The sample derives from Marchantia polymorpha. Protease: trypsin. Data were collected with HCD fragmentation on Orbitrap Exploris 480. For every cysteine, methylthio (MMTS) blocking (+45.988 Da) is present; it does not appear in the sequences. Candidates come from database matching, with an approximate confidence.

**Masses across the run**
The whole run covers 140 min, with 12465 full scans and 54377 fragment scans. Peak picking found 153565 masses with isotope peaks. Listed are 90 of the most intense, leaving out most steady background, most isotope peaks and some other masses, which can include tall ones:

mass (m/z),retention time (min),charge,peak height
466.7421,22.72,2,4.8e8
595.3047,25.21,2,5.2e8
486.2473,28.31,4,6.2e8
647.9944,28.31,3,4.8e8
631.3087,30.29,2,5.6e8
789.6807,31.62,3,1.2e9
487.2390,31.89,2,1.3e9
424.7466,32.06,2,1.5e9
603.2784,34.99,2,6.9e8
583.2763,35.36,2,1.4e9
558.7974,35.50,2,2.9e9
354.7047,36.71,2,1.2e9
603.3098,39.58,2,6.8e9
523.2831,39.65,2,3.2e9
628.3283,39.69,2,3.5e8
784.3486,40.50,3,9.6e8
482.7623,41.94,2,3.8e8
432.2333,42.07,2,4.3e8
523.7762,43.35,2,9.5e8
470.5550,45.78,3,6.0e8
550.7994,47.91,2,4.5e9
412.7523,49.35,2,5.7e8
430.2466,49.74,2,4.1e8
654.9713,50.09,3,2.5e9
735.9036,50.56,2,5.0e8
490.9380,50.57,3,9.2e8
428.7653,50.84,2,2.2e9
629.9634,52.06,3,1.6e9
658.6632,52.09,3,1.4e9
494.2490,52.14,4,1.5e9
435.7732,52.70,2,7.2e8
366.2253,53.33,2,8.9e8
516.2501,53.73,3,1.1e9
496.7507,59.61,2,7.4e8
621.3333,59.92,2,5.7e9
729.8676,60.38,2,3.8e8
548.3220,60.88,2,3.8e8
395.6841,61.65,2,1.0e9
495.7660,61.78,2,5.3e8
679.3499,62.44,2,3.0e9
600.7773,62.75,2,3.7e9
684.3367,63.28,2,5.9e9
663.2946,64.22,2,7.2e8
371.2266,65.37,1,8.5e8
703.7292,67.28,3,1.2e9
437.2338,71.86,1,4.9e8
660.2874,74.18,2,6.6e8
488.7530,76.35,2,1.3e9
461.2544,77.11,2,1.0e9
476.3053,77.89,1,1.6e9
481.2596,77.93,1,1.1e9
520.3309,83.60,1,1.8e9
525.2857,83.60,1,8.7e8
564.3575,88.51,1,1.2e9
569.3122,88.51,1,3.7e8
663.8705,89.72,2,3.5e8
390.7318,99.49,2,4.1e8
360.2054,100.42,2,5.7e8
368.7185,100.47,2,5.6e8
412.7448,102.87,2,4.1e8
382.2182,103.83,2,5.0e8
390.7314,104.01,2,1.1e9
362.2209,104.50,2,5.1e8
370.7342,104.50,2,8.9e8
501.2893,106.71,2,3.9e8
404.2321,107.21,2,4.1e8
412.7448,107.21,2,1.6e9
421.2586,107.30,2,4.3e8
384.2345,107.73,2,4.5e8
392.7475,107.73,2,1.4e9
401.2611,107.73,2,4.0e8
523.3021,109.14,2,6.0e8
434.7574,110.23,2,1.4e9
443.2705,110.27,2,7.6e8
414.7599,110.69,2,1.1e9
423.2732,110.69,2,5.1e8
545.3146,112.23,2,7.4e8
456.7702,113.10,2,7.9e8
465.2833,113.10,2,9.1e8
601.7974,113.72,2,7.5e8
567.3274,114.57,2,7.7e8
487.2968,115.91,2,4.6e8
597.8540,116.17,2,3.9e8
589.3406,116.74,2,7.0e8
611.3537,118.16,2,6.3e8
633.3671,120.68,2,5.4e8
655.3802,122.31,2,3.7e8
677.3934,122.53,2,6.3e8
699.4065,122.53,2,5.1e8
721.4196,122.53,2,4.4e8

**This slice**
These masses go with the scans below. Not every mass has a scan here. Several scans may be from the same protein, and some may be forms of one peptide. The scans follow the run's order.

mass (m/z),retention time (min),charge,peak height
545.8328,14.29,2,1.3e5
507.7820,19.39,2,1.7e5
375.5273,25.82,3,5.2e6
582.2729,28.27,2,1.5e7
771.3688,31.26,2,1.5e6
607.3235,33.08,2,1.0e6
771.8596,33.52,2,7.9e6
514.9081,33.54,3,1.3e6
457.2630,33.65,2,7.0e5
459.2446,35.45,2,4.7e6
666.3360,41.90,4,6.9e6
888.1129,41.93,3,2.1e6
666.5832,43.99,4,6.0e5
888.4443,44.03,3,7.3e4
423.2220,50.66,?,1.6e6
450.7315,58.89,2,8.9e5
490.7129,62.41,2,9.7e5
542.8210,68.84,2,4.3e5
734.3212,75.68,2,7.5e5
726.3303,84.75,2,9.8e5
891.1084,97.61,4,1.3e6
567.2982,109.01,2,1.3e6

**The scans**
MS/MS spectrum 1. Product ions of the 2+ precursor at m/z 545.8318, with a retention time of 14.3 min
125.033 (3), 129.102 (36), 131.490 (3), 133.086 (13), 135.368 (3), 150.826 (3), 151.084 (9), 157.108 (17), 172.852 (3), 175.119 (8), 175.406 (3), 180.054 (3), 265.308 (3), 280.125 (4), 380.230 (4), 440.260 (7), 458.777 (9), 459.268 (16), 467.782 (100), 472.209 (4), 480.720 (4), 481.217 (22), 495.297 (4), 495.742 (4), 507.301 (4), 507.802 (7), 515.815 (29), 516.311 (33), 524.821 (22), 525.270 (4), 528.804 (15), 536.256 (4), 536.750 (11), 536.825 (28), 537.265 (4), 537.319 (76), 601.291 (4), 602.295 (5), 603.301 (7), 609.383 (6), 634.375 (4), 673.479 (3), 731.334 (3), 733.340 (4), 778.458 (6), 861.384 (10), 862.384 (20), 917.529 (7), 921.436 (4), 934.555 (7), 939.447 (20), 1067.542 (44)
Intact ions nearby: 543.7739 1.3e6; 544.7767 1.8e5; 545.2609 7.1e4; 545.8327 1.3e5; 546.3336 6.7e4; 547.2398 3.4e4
Annotated peaks: none
Candidate: unknown

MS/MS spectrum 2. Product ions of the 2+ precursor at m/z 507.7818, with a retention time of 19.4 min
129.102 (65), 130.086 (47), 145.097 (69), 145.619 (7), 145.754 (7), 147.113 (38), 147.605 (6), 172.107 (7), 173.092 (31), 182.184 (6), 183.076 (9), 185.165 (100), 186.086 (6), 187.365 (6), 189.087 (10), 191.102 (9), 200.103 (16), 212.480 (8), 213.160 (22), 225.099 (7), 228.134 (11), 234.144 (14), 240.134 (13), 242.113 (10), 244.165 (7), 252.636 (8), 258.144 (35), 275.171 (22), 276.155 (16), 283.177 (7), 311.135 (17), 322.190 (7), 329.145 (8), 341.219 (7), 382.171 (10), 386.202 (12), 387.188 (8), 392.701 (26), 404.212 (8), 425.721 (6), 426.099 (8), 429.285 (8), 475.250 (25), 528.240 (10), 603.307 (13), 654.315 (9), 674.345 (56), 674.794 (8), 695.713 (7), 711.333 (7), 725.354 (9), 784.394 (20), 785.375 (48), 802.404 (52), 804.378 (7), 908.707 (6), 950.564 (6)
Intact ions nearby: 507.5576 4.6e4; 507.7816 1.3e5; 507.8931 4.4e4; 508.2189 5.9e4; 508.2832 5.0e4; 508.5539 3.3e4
Annotated peaks: y1-18 = 129.10; y1-17 = 130.09; y1 = 147.11; internal QA-28 = 172.11; a2 = 185.17; internal QA = 200.10; b2 = 213.16; internal VQ = 228.13; y2-17 = 258.14; y2 = 275.17; internal QAE-18 = 311.14; internal QAE = 329.15; b3 = 341.22; y3-18 = 386.20; y3-17 = 387.19; y7-18^2 = 392.70; y3 = 404.21; y4 = 475.25; y5 = 603.31; y6 = 674.35; y7-18 = 784.39; y7-17 = 785.38; y7 = 802.40
Candidate: LVQAQAEQK
How sure: near certain, 99%
From: DJ-1/PfpI domain-containing protein (AXG93_2121s1300, A0A176WE96)

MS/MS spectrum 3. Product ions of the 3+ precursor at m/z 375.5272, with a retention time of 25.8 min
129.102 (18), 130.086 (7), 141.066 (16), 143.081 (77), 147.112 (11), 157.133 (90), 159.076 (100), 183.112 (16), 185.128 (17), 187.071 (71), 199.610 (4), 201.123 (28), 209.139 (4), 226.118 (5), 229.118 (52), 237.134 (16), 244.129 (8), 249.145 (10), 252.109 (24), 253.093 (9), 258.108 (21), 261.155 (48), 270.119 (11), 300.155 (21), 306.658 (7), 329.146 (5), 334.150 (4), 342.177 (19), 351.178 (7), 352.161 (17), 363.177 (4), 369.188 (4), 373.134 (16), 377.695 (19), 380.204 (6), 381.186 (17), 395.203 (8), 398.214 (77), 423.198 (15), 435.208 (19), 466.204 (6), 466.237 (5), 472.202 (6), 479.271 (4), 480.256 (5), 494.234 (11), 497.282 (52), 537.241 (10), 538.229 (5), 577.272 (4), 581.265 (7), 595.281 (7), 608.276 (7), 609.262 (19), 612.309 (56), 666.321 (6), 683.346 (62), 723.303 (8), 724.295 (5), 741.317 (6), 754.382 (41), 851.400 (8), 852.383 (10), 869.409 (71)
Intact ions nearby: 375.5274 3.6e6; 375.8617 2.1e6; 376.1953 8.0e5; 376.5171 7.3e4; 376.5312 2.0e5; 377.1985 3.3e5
Annotated peaks: y1-18 = 129.10; y1-17 = 130.09; b2 = 143.08; y1 = 147.11; internal AI-28 = 157.13; internal DA-28 = 159.08; internal AI = 185.13; internal DA = 187.07; y3^2 = 199.61; internal ID-28 = 201.12; internal VH-28 = 209.14; internal ID = 229.12; internal VH = 237.13; y2-17 = 244.13; y4^2 = 249.15; internal HN = 252.11; internal DAA = 258.11; y2 = 261.16; internal AID = 300.16; y5^2 = 306.66; y6^2 = 342.18; internal VHN = 351.18; internal DVH = 352.16; internal DAAD = 373.13; y7^2 = 377.70; y3-18 = 380.20; y3-17 = 381.19; y3 = 398.21; internal ADVH = 423.20; y8^2 = 435.21; internal DVHN = 466.20; y4-18 = 479.27; y4-17 = 480.26; y4 = 497.28; y5-17 = 595.28; y5 = 612.31; y6-17 = 666.32; y6 = 683.35; y7 = 754.38; y8-18 = 851.40; y8-17 = 852.38; y8 = 869.41
Candidate: AAIDAADVHNK
How sure: near certain, 99%
From: Large ribosomal subunit protein eL14 domain-containing protein (AXG93_1333s1040, A0A176WRL1)

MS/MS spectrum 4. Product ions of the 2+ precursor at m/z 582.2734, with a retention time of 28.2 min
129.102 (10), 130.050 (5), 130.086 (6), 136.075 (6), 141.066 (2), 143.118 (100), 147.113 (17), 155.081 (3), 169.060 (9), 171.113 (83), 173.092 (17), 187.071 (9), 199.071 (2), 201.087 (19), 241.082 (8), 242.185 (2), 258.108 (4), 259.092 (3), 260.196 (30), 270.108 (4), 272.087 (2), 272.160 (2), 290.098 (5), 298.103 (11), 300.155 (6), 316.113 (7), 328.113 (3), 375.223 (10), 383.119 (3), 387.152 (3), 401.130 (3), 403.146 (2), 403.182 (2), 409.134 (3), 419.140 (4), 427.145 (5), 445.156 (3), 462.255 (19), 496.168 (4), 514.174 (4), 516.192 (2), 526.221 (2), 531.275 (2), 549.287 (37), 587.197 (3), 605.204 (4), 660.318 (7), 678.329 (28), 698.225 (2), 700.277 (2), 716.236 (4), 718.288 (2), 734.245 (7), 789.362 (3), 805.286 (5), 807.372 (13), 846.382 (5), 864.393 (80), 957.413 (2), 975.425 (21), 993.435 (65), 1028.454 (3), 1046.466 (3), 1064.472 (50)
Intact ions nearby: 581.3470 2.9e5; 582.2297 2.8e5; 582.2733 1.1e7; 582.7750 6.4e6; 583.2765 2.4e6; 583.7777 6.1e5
Annotated peaks: y1-18 = 129.10; y1-17 = 130.09; a2 = 143.12; y1 = 147.11; internal EG-18 = 169.06; b2 = 171.11; internal AE-28 = 173.09; internal EG = 187.07; internal AE = 201.09; internal EE-18 = 241.08; y2-18 = 242.19; internal AEG = 258.11; internal EE = 259.09; y2 = 260.20; internal SSD-18 = 272.09; a3 = 272.16; internal SSD = 290.10; internal EGE-18 = 298.10; b3 = 300.16; internal EGE = 316.11; y3 = 375.22; internal AEGE = 387.15; internal GEES = 403.15; internal SSDL = 403.18; internal ESSD = 419.14; internal EGEE = 445.16; y4 = 462.26; y5-18 = 531.28; y5 = 549.29; y6-18 = 660.32; y6 = 678.33; y7-18 = 789.36; y7 = 807.37; y8-18 = 846.38; y8 = 864.39; y9-18 = 975.43; y9 = 993.44; y10-18 = 1046.47; y10 = 1064.47
Candidate: VAEGEESSDLK
How sure: near certain, 99%
From: non-specific serine/threonine protein kinase (MARPO_0013s0197, A0A2R6XIQ9)

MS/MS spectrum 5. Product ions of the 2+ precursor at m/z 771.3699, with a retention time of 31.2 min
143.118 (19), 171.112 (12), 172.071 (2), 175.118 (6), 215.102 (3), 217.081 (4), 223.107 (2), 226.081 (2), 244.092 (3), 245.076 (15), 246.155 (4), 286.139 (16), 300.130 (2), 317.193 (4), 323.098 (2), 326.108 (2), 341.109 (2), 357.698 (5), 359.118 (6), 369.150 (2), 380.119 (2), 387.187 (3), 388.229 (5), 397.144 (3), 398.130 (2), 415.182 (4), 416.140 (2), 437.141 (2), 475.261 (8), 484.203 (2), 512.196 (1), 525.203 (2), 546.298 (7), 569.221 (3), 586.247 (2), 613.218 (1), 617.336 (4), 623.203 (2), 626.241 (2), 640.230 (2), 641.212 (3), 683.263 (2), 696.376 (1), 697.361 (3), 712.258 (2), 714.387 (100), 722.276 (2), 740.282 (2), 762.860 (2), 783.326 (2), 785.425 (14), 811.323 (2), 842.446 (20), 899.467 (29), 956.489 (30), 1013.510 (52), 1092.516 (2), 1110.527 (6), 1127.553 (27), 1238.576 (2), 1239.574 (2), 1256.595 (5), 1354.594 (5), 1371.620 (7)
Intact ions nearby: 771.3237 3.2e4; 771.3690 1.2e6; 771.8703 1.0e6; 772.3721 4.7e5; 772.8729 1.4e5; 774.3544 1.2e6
Annotated peaks: a2 = 143.12; b2 = 171.11; internal NG = 172.07; y1 = 175.12; internal VD = 215.10; internal DE-28 = 217.08; internal EN-18 = 226.08; internal EN = 244.09; internal DE = 245.08; y2 = 246.16; b3 = 286.14; y3 = 317.19; internal DEN-18 = 341.11; internal DEN = 359.12; a4 = 387.19; y4 = 388.23; b4 = 415.18; internal DENG = 416.14; y5 = 475.26; b5-17 = 512.20; y6 = 546.30; b6-17 = 569.22; b6 = 586.25; y7 = 617.34; b7-17 = 626.24; b8-17 = 683.26; y8-18 = 696.38; y8-17 = 697.36; y8 = 714.39; b9-17 = 740.28; p-17^2 = 762.86; y9 = 785.43; b10-17 = 811.32; y10 = 842.45; y11 = 899.47; y12 = 956.49; y13 = 1013.51; y14-17 = 1110.53; y14 = 1127.55; y15-18 = 1238.58; y15-17 = 1239.57; y15 = 1256.60; y16-17 = 1354.59; y16 = 1371.62
Candidate: AVDENGGGGAPAASAAAR
How sure: near certain, 99%
From: non-specific serine/threonine protein kinase (MARPO_0013s0197, A0A2R6XIQ9)

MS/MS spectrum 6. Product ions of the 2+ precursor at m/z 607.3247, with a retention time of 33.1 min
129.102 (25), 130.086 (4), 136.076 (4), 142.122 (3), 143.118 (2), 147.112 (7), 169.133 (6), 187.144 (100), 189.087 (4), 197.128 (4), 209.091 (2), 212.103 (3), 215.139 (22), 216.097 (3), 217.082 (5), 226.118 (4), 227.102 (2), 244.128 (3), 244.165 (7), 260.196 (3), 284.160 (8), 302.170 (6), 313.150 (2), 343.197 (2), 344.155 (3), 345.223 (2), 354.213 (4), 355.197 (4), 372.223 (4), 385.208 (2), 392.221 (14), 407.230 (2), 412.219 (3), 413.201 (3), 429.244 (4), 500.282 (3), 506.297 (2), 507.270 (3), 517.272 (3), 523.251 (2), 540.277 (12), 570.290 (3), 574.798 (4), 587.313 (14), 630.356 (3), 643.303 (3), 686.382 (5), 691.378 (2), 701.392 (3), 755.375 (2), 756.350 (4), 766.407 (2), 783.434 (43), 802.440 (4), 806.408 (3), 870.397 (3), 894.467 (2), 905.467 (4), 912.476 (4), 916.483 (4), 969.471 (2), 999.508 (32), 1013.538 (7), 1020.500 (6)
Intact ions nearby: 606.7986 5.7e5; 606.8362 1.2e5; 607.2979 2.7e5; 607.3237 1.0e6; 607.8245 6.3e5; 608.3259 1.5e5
Annotated peaks: y1-18 = 129.10; y1-17 = 130.09; y1 = 147.11; a2 = 187.14; internal SE-28 = 189.09; b2-18 = 197.13; internal EP-18 = 209.09; b2 = 215.14; internal SQ = 216.10; internal SE = 217.08; internal QP = 226.12; internal EP = 227.10; y2 = 244.17; b3-18 = 284.16; b3 = 302.17; internal SQQ = 344.16; y3-18 = 354.21; y3-17 = 355.20; y3 = 372.22; y7^2 = 392.22; internal PVSQ = 412.22; b4-18 = 413.20; y4 = 500.28; internal PVSQQ = 540.28; y5-17 = 570.29; y5 = 587.31; y6 = 686.38; y7-17 = 766.41; y7 = 783.43; y8-18 = 894.47; y8 = 912.48; y9 = 999.51
Candidate: TISEPVSQQPK
How sure: near certain, 99%
From: Amino acid transporter (AXG93_961s1160, A0A176VSV7)

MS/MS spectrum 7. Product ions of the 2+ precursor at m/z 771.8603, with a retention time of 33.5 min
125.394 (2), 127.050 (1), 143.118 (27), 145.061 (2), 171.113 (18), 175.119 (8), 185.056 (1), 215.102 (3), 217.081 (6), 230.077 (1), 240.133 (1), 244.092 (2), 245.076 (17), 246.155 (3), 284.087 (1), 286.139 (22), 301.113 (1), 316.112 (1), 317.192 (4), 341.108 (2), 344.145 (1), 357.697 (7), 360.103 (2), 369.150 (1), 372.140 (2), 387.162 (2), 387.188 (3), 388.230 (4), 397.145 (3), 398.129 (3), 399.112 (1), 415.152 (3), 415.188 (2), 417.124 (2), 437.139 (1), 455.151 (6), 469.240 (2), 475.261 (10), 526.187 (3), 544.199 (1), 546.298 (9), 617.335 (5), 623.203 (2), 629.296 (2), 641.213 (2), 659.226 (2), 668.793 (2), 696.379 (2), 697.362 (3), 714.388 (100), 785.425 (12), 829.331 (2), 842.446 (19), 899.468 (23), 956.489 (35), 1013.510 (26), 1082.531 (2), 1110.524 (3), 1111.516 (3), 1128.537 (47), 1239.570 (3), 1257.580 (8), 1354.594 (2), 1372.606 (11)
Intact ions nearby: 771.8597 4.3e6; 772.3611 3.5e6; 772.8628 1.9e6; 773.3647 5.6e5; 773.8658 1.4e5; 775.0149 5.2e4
Relative to scan 5, the neutral mass is about 0.98 Da heavier. Shared peaks include scan 5's y6, y7, y8, y9, y10, y11, y12 and y13. Moved by the same mass: scan 5's y14 to 1128.54, y15 to 1257.58, y16 to 1372.61.
Annotated peaks: a2 = 143.12; b2 = 171.11; y1 = 175.12; internal VD = 215.10; internal DE-28 = 217.08; internal N[+0.9840]GG = 230.08; internal APA = 240.13; internal DE = 245.08; y2 = 246.16; b3 = 286.14; y3 = 317.19; internal VDE = 344.15; internal DEN[+0.9840] = 360.10; y4 = 388.23; internal DEN[+0.9840]G = 417.12; internal PAASAA = 469.24; y5 = 475.26; y6 = 546.30; y7 = 617.34; y15^2 = 629.30; y8-18 = 696.38; y8-17 = 697.36; y8 = 714.39; y9 = 785.43; b10 = 829.33; y10 = 842.45; y11 = 899.47; y12 = 956.49; y13 = 1013.51; y14-18 = 1110.52; y14-17 = 1111.52; y14 = 1128.54; y15-18 = 1239.57; y15 = 1257.58; y16-18 = 1354.59; y16 = 1372.61
Candidate: AVDEN[+0.9840]GGGGAPAASAAAR
How sure: near certain, 99%
From: non-specific serine/threonine protein kinase (MARPO_0013s0197, A0A2R6XIQ9)

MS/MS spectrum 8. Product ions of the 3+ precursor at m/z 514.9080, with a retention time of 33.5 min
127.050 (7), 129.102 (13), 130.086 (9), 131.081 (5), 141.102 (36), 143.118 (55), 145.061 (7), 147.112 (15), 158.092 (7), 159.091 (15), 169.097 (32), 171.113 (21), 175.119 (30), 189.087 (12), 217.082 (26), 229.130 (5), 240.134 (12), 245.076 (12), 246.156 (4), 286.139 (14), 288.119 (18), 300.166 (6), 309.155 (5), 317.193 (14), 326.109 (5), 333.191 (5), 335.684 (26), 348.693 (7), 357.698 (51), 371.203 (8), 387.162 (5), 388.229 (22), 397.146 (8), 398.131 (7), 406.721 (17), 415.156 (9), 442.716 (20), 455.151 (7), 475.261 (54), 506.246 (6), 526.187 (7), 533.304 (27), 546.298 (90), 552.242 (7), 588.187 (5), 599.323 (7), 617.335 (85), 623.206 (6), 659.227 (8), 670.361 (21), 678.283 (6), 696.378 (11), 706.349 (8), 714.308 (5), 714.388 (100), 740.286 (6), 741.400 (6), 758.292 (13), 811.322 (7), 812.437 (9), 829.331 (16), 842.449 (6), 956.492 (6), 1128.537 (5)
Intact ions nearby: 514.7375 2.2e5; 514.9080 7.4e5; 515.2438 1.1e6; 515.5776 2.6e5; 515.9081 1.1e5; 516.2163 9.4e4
The same neutral mass as scan 7, in a different charge state and at about the same time. Recurring here: scan 7's y4, y5, y6, y7, y8, y10, y12 and y14.
Annotated peaks: internal AP-28 = 141.10; a2 = 143.12; y1-17 = 158.09; internal AP = 169.10; b2 = 171.11; y1 = 175.12; internal DE-28 = 217.08; y2-17 = 229.13; internal APA = 240.13; internal DE = 245.08; y2 = 246.16; b3 = 286.14; y3-17 = 300.17; y3 = 317.19; y8-18^2 = 348.69; y8^2 = 357.70; y4-17 = 371.20; y4 = 388.23; y5 = 475.26; y6 = 546.30; y7-18 = 599.32; y7 = 617.34; y8-18 = 696.38; y8 = 714.39; b9-18 = 740.29; b9 = 758.29; b10-18 = 811.32; b10 = 829.33; y10 = 842.45; y12 = 956.49; y14 = 1128.54
Candidate: AVDEN[+0.9840]GGGGAPAASAAAR
How sure: very likely, 95%
From: non-specific serine/threonine protein kinase (MARPO_0013s0197, A0A2R6XIQ9)

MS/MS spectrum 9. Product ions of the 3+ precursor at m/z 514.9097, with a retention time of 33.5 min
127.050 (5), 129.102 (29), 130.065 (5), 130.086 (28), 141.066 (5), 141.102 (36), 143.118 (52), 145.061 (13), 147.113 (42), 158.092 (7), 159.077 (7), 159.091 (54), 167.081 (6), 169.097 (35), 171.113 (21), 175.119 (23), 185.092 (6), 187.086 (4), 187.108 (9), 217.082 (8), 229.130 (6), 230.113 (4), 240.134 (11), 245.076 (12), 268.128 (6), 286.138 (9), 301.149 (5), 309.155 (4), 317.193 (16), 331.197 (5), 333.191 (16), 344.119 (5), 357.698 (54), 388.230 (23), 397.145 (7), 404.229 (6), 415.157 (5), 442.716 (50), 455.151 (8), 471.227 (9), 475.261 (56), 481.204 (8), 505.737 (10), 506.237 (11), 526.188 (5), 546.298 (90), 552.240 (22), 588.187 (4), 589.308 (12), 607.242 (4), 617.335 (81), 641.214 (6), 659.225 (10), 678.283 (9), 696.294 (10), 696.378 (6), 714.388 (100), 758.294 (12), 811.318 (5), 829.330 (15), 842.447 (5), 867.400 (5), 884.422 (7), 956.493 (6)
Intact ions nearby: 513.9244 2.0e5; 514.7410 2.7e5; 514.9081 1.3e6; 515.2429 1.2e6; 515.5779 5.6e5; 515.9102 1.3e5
The same neutral mass as scan 7, in a different charge state and at about the same time. Shared peaks include scan 7's y3, y4, y5, y6, y7, y8, y10 and y12.
Annotated peaks: internal AS-18 = 141.07; internal AP-28 = 141.10; a2 = 143.12; y1-17 = 158.09; internal AS = 159.08; internal AP = 169.10; b2 = 171.11; y1 = 175.12; internal DE-28 = 217.08; y2-17 = 229.13; internal AAS = 230.11; internal APA = 240.13; internal DE = 245.08; b3-18 = 268.13; b3 = 286.14; internal AASA = 301.15; y3 = 317.19; y8^2 = 357.70; y4 = 388.23; y5 = 475.26; y6 = 546.30; y7 = 617.34; y8-18 = 696.38; y8 = 714.39; b9 = 758.29; b10-18 = 811.32; b10 = 829.33; y10 = 842.45; y12 = 956.49
Candidate: AVDEN[+0.9840]GGGGAPAASAAAR
How sure: very likely, 95%
From: non-specific serine/threonine protein kinase (MARPO_0013s0197, A0A2R6XIQ9)

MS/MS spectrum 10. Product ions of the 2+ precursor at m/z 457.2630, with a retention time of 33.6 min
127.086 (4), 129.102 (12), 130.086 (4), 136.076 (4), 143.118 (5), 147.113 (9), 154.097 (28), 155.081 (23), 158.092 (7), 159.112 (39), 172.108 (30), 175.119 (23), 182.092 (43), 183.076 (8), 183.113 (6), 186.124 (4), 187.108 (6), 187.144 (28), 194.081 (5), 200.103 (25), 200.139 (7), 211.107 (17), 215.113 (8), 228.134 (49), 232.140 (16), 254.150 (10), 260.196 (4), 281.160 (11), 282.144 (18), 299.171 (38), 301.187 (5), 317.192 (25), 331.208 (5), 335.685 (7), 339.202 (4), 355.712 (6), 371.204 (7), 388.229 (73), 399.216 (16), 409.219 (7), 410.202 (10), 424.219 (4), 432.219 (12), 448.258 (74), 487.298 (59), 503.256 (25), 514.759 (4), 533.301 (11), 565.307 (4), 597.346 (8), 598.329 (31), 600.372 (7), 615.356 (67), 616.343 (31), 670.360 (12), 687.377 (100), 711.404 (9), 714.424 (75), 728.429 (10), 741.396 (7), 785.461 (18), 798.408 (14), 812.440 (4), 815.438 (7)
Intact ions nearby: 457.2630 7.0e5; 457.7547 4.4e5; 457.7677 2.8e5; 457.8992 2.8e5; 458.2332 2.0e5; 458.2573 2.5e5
Annotated peaks: y1-17 = 158.09; a2 = 172.11; y1 = 175.12; b2-18 = 182.09; b2-17 = 183.08; b2 = 200.10; internal VQ-28 = 200.14; y2-17 = 215.11; internal VQ = 228.13; y2 = 232.14; b3-18 = 281.16; b3-17 = 282.14; b3 = 299.17; y3 = 331.21; y4-17 = 371.20; y4 = 388.23; b4-18 = 409.22; b4-17 = 410.20; p-18^2 = 448.26; y5 = 487.30; b6-18 = 565.31; y6-17 = 598.33; y6 = 615.36; y7 = 714.42; y8 = 785.46
Candidate: QAVQVGVGR
How sure: near certain, 99%
From: non-specific serine/threonine protein kinase (MARPO_0013s0197, A0A2R6XIQ9)

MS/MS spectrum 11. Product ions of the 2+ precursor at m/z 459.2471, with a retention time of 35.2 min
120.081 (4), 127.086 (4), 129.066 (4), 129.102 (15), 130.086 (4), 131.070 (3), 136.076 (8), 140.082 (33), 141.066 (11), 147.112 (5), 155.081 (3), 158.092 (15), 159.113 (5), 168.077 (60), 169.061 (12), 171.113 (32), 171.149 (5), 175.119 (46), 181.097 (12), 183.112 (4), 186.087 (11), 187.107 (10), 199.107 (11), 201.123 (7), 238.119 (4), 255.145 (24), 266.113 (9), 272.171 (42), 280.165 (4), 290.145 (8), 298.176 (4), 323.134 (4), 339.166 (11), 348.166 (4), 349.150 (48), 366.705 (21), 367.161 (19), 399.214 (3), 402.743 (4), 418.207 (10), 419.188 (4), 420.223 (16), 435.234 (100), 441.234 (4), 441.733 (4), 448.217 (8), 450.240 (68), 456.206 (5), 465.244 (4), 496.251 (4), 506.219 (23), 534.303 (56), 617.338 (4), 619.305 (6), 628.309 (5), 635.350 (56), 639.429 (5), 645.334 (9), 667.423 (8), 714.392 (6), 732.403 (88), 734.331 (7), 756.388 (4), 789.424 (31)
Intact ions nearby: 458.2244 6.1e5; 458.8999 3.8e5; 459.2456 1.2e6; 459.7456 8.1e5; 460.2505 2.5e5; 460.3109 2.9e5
Annotated peaks: internal GP-28 = 127.09; Imm-Y = 136.08; internal GP = 155.08; a2 = 158.09; b2-18 = 168.08; b2-17 = 169.06; internal PT-28 = 171.11; y1 = 175.12; internal PT-18 = 181.10; internal TV-18 = 183.11; b2 = 186.09; internal PT = 199.11; internal TV = 201.12; a3 = 255.15; b3-17 = 266.11; y2 = 272.17; internal PTV-18 = 280.17; internal PTV = 298.18; y6^2 = 366.71; b4-17 = 367.16; y3-17 = 418.21; y3 = 435.23; p-18^2 = 450.24; b5-18 = 465.24; y4 = 534.30; y5-18 = 617.34; b6-18 = 628.31; y5 = 635.35; y6-18 = 714.39; y6 = 732.40; y7 = 789.42
Candidate: QGPTVYPR
How sure: very likely, 90%
From: 50S ribosomal protein 6, chloroplastic (Mp_4g21280, A0AAF6BC92)

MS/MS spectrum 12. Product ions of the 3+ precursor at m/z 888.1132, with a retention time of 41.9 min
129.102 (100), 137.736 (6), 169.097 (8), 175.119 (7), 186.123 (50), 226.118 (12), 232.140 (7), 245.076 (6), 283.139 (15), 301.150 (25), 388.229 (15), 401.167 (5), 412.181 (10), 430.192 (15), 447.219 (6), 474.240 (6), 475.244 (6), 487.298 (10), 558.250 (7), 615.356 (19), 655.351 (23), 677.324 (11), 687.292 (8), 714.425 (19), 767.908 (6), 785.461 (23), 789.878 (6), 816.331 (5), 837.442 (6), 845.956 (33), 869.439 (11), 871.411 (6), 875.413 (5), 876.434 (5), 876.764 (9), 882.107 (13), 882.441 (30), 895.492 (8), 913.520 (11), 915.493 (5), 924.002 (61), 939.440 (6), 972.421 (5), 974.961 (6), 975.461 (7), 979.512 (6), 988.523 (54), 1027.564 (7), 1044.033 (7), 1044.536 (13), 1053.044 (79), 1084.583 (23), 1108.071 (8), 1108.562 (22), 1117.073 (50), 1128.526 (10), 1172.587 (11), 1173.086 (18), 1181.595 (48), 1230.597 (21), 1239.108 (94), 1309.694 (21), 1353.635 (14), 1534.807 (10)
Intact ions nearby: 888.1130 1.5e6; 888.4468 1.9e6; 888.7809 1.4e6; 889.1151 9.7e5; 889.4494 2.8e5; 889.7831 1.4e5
Compared with scan 10, the neutral mass is about 1748.81 Da heavier. Shared peaks include that scan's y1, y2, y4, y5, y6, y7 and y8.
Annotated peaks: b2-17 = 169.10; y1 = 175.12; b2 = 186.12; internal PQ = 226.12; y2 = 232.14; internal DE = 245.08; b3-18 = 283.14; b3 = 301.15; y4 = 388.23; b4-18 = 412.18; b4 = 430.19; y5 = 487.30; b5 = 558.25; y6 = 615.36; y13^2 = 655.35; b12^2 = 677.32; b6 = 687.29; y7 = 714.43; y15^2 = 767.91; y8 = 785.46; b14^2 = 789.88; b7 = 816.33; y16-17^2 = 837.44; y16^2 = 845.96; b16^2 = 875.41; p-18^3 = 882.11; p-17^3 = 882.44; y17^2 = 895.49; y9 = 913.52; y18-17^2 = 915.49; y18^2 = 924.00; b17^2 = 939.44; b9 = 972.42; b18^2 = 974.96; b18^2 iso1 = 975.46; y19-18^2 = 979.51; y19^2 = 988.52; y10 = 1027.56; y20-18^2 = 1044.03; y20-17^2 = 1044.54; y20^2 = 1053.04; y11 = 1084.58; y21-18^2 = 1108.07; y21-17^2 = 1108.56; y21^2 = 1117.07; b10 = 1128.53; y22-18^2 = 1172.59; y22-17^2 = 1173.09; y22^2 = 1181.60; y23-17^2 = 1230.60; y23^2 = 1239.11; y13 = 1309.69; b12 = 1353.64; y15 = 1534.81
Candidate: GKDEQEEGVRPQPQGNQAVQVGVGR
How sure: near certain, 99%
From: non-specific serine/threonine protein kinase (MARPO_0013s0197, A0A2R6XIQ9)

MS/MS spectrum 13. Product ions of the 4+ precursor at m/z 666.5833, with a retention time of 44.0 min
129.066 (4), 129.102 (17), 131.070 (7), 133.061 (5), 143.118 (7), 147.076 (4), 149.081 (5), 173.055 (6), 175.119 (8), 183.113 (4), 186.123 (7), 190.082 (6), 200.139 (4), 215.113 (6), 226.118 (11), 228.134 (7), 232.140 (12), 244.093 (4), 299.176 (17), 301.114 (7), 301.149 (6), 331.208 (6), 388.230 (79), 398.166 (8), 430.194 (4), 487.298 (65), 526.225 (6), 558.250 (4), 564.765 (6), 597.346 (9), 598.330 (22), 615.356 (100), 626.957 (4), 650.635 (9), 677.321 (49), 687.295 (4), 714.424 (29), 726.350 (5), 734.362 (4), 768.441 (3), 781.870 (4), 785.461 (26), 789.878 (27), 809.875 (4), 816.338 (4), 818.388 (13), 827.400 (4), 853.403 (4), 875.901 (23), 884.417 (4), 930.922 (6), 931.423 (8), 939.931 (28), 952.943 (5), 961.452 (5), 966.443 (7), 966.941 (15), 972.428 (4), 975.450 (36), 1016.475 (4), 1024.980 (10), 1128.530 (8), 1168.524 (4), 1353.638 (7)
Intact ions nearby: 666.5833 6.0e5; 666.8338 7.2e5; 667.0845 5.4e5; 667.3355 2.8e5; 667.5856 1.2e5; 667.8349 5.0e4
Relative to scan 12, this peptide measures about 0.99 Da heavier. Shared peaks include that scan's b14^2, y1, y2, y4, y5, y6, y7 and y8. Shifted by that mass, divided by the ion's charge: scan 12's b16^2 to 875.90, b17^2 to 939.93, b18^2 to 975.45.
Annotated peaks: internal GN[+0.9840] = 173.06; y1 = 175.12; b2 = 186.12; internal VQ-28 = 200.14; y2-17 = 215.11; internal PQ = 226.12; internal VQ = 228.13; y2 = 232.14; internal N[+0.9840]Q = 244.09; internal QGN[+0.9840] = 301.11; b3 = 301.15; y3 = 331.21; y4 = 388.23; internal PQGN[+0.9840] = 398.17; b4 = 430.19; y5 = 487.30; internal PQGN[+0.9840]Q = 526.23; b5 = 558.25; b10^2 = 564.77; y6-17 = 598.33; y6 = 615.36; b17^3 = 626.96; b18^3 = 650.64; b12^2 = 677.32; b6 = 687.30; y7 = 714.42; b20^3 = 726.35; y8-17 = 768.44; y8 = 785.46; b14^2 = 789.88; b15-17^2 = 809.88; b7 = 816.34; b15^2 = 818.39; b16^2 = 875.90; b17-18^2 = 930.92; b17-17^2 = 931.42; b17^2 = 939.93; b18-18^2 = 966.44; b18-17^2 = 966.94; b9 = 972.43; b18^2 = 975.45; b19-17^2 = 1016.48; b19^2 = 1024.98; b10 = 1128.53; b12 = 1353.64
Candidate: GKDEQEEGVRPQPQGN[+0.9840]QAVQVGVGR
How sure: near certain, 98%
From: non-specific serine/threonine protein kinase (MARPO_0013s0197, A0A2R6XIQ9)

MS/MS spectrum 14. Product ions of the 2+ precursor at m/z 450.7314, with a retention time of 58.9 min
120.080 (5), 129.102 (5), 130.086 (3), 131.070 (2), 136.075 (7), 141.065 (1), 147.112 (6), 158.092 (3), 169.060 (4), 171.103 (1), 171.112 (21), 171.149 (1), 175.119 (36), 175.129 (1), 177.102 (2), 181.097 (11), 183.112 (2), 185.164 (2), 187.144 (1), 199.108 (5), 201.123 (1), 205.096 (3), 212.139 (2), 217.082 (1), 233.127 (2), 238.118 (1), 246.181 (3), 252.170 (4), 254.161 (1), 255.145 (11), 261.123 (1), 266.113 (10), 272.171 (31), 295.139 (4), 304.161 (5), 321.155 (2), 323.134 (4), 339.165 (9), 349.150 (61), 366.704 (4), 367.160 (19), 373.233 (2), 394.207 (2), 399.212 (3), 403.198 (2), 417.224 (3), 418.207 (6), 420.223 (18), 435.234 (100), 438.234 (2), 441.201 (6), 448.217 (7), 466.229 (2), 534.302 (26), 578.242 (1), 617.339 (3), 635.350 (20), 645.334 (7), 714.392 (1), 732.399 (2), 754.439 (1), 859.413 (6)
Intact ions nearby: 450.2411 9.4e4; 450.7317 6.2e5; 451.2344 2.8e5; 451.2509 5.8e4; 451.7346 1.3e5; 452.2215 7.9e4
Against scan 11, this peptide measures about 17.03 Da lighter. Recurring here: scan 11's y1, y2, y3, y4, y5, y6 and y6^2. Moved by the same mass: that scan's b2 to 169.06.
Annotated peaks: Imm-Y = 136.08; a2 = 141.07; y1-17 = 158.09; b2 = 169.06; internal PT-28 = 171.11; y1 = 175.12; internal PT-18 = 181.10; internal TV-18 = 183.11; internal PT = 199.11; internal TV = 201.12; internal YP-28 = 233.13; a3 = 238.12; y2-18 = 254.16; y2-17 = 255.15; internal YP = 261.12; b3 = 266.11; y2 = 272.17; a4 = 339.17; b4-18 = 349.15; y6^2 = 366.70; b4 = 367.16; y3-18 = 417.22; y3-17 = 418.21; y3 = 435.23; a5 = 438.23; b5-18 = 448.22; b5 = 466.23; y4 = 534.30; y5-18 = 617.34; y5 = 635.35; y6-18 = 714.39; y6 = 732.40
Candidate: [-17.0265]-QGPTVYPR
How sure: near certain, 99%
From: 50S ribosomal protein 6, chloroplastic (Mp_4g21280, A0AAF6BC92)

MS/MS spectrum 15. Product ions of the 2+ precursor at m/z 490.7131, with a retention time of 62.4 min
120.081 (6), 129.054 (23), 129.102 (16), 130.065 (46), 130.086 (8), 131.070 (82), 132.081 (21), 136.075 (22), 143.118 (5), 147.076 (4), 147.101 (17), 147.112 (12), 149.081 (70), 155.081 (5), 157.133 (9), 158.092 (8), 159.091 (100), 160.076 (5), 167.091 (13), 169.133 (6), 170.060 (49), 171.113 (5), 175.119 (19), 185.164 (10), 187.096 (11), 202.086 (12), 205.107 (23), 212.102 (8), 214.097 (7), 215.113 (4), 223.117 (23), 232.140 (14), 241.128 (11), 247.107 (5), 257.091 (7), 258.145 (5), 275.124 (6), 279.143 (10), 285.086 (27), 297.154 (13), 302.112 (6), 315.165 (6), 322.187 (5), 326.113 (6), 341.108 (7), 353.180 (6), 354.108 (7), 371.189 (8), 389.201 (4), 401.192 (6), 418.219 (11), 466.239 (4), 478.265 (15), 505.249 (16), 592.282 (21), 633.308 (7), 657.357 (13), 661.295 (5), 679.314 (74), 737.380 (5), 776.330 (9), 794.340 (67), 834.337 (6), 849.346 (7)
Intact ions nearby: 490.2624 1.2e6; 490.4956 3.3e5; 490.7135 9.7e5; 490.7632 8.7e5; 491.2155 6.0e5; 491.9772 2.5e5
Annotated peaks: y1-17 = 158.09; Imm-W = 159.09; y1 = 175.12; y2-17 = 215.11; y2 = 232.14; b2 = 302.11; y3-17 = 401.19; y3 = 418.22; y4 = 505.25; y5 = 592.28; y6 = 679.31; y7-18 = 776.33; y7 = 794.34
Candidate: WDSSSWGR
How sure: near certain, 99%
From: Large ribosomal subunit protein eL14 domain-containing protein (AXG93_1333s1040, A0A176WRL1)

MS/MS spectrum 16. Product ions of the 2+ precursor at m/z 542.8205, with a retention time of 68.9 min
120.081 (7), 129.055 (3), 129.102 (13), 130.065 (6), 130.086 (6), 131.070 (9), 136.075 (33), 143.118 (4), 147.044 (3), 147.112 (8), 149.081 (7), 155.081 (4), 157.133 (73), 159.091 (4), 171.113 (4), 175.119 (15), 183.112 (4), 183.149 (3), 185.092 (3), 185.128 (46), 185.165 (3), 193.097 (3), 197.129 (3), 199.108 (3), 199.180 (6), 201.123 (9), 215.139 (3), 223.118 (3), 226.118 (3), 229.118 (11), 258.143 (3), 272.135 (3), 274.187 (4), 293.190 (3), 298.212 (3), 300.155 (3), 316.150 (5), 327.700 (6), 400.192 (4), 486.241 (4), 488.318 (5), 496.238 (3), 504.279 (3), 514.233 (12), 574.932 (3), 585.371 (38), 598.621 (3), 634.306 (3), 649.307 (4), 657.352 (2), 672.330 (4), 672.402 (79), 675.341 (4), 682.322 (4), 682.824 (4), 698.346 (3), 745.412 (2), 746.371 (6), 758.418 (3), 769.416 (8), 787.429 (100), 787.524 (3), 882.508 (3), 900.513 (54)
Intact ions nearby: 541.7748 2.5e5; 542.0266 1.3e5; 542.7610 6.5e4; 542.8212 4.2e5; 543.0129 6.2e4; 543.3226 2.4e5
Annotated peaks: a2 = 157.13; internal PT-28 = 171.11; y1 = 175.12; internal SP = 185.09; b2 = 185.13; internal TI-18 = 197.13; internal PT = 199.11; internal ID-28 = 201.12; internal TI = 215.14; internal ID = 229.12; y2 = 274.19; y5^2 = 293.19; b3 = 298.21; internal IDS = 316.15; y6-18^2 = 327.70; y4 = 488.32; y5 = 585.37; y6 = 672.40; y7-18 = 769.42; y7 = 787.43; y8-18 = 882.51; y8 = 900.51
Candidate: ALIDSPTIVR
How sure: near certain, 99%
From: Large ribosomal subunit protein eL14 domain-containing protein (AXG93_1333s1040, A0A176WRL1)

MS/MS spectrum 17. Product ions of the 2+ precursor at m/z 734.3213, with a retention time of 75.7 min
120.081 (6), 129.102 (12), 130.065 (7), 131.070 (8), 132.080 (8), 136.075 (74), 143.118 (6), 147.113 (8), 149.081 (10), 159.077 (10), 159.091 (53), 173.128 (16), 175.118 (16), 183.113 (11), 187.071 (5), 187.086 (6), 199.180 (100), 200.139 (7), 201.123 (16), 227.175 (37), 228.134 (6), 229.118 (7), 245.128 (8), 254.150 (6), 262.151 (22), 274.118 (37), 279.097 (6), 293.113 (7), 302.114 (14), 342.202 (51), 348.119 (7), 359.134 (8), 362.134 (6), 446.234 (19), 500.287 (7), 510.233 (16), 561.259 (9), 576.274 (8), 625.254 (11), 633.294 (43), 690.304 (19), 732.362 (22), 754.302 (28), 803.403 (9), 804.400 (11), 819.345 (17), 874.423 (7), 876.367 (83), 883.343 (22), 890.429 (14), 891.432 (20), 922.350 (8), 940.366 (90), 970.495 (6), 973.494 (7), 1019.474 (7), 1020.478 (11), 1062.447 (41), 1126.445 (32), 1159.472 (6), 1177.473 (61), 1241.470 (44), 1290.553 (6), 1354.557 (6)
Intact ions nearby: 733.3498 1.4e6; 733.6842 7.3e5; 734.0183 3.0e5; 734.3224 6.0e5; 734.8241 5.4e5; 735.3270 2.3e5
Annotated peaks: internal GE-28 = 159.08; Imm-W = 159.09; y1 = 175.12; internal GE = 187.07; a2 = 199.18; internal LD-28 = 201.12; b2 = 227.18; internal LD = 229.12; y2 = 262.15; internal DW-28 = 274.12; internal DW = 302.11; b3 = 342.20; internal DWG = 359.13; y4-64 = 446.23; y4 = 510.23; y5-64 = 561.26; y5 = 625.25; y6-64 = 690.30; y6 = 754.30; y7-64 = 819.35; y8-64 = 876.37; y7 = 883.34; y8-18 = 922.35; y8 = 940.37; y9-64 = 1062.45; y9 = 1126.45; y10-64 = 1177.47; y10 = 1241.47; y11-64 = 1290.55; y11 = 1354.56
Candidate: LLDWGEEDTM[+15.9949]SR
How sure: near certain, 99%
From: non-specific serine/threonine protein kinase (MARPO_0013s0197, A0A2R6XIQ9)

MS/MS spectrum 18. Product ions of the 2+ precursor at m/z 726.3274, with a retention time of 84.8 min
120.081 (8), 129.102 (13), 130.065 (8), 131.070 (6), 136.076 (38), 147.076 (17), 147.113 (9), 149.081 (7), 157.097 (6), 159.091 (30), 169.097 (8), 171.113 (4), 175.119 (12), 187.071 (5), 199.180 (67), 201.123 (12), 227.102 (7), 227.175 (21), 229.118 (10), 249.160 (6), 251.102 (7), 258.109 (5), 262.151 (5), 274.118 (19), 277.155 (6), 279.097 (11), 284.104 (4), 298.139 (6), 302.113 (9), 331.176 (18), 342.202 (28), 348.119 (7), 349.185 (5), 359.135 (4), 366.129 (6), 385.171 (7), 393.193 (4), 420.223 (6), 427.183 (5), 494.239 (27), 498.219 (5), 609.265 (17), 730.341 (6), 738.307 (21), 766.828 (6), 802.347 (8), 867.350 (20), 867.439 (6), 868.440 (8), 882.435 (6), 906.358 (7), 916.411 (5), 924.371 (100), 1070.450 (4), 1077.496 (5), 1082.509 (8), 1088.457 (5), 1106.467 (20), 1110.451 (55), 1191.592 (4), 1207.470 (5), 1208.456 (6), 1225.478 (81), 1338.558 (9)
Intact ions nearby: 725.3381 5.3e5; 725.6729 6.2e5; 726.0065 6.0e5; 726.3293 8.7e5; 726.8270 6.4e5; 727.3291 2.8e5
Against scan 17, the neutral mass is about 15.99 Da lighter. Recurring here: scan 17's b2, b3, y1 and y2. Moved by the same mass: that scan's y4 to 494.24, y5 to 609.27, y6 to 738.31, y7 to 867.35, y8 to 924.37.
Annotated peaks: Imm-W = 159.09; y1 = 175.12; internal GE = 187.07; a2 = 199.18; internal LD-28 = 201.12; b2 = 227.18; internal LD = 229.12; y2 = 262.15; internal DW-28 = 274.12; internal DW = 302.11; b3 = 342.20; internal DTM = 348.12; internal DWG = 359.14; y3 = 393.19; y4 = 494.24; y5 = 609.27; y6 = 738.31; y7 = 867.35; y8-18 = 906.36; y8 = 924.37; y9 = 1110.45; y10-18 = 1207.47; y10-17 = 1208.46; y10 = 1225.48; y11 = 1338.56
Candidate: LLDWGEEDTMSR
How sure: near certain, 99%
From: non-specific serine/threonine protein kinase (MARPO_0013s0197, A0A2R6XIQ9)

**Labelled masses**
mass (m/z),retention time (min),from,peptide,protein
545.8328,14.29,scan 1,unknown,-
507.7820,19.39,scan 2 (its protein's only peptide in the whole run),LVQAQAEQK,DJ-1/PfpI domain-containing protein (A0A176WE96) (rests on one peptide)
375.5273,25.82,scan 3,AAIDAADVHNK,Large ribosomal subunit protein eL14 domain-containing protein (A0A176WRL1)
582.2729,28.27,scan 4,VAEGEESSDLK,non-specific serine/threonine protein kinase (A0A2R6XIQ9)
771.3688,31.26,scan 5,AVDENGGGGAPAASAAAR,non-specific serine/threonine protein kinase (A0A2R6XIQ9)
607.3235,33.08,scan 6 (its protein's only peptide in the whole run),TISEPVSQQPK,Amino acid transporter (A0A176VSV7) (rests on one peptide)
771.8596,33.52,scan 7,AVDEN[+0.9840]GGGGAPAASAAAR,non-specific serine/threonine protein kinase (A0A2R6XIQ9)
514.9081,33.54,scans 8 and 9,AVDEN[+0.9840]GGGGAPAASAAAR,non-specific serine/threonine protein kinase (A0A2R6XIQ9)
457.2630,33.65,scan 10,QAVQVGVGR,non-specific serine/threonine protein kinase (A0A2R6XIQ9)
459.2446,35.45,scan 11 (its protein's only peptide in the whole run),QGPTVYPR,"50S ribosomal protein 6, chloroplastic (A0AAF6BC92) (rests on one peptide)"
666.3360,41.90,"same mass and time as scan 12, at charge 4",GKDEQEEGVRPQPQGNQAVQVGVGR,non-specific serine/threonine protein kinase (A0A2R6XIQ9)
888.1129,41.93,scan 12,GKDEQEEGVRPQPQGNQAVQVGVGR,non-specific serine/threonine protein kinase (A0A2R6XIQ9)
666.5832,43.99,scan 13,GKDEQEEGVRPQPQGN[+0.9840]QAVQVGVGR,non-specific serine/threonine protein kinase (A0A2R6XIQ9)
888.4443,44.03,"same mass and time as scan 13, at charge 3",GKDEQEEGVRPQPQGN[+0.9840]QAVQVGVGR,non-specific serine/threonine protein kinase (A0A2R6XIQ9)
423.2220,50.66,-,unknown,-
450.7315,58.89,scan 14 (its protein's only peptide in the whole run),[-17.0265]-QGPTVYPR,"50S ribosomal protein 6, chloroplastic (A0AAF6BC92) (rests on one peptide)"
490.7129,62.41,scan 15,WDSSSWGR,Large ribosomal subunit protein eL14 domain-containing protein (A0A176WRL1)
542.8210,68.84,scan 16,ALIDSPTIVR,Large ribosomal subunit protein eL14 domain-containing protein (A0A176WRL1)
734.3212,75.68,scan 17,LLDWGEEDTM[+15.9949]SR,non-specific serine/threonine protein kinase (A0A2R6XIQ9)
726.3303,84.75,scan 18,LLDWGEEDTMSR,non-specific serine/threonine protein kinase (A0A2R6XIQ9)
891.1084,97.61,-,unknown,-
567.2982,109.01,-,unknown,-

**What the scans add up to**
- Scans 3, 15 and 16: 3 peptides of Large ribosomal subunit protein eL14 domain-containing protein (AXG93_1333s1040, A0A176WRL1). These scans cover residues 36-45 and 73-91 of its 133 residues.
- Scans 4, 5, 7, 8, 9, 10, 12, 13, 17 and 18: 5 peptides of non-specific serine/threonine protein kinase (MARPO_0013s0197, A0A2R6XIQ9). These scans cover residues 2-37, 51-68 and 173-184 of its 453 residues.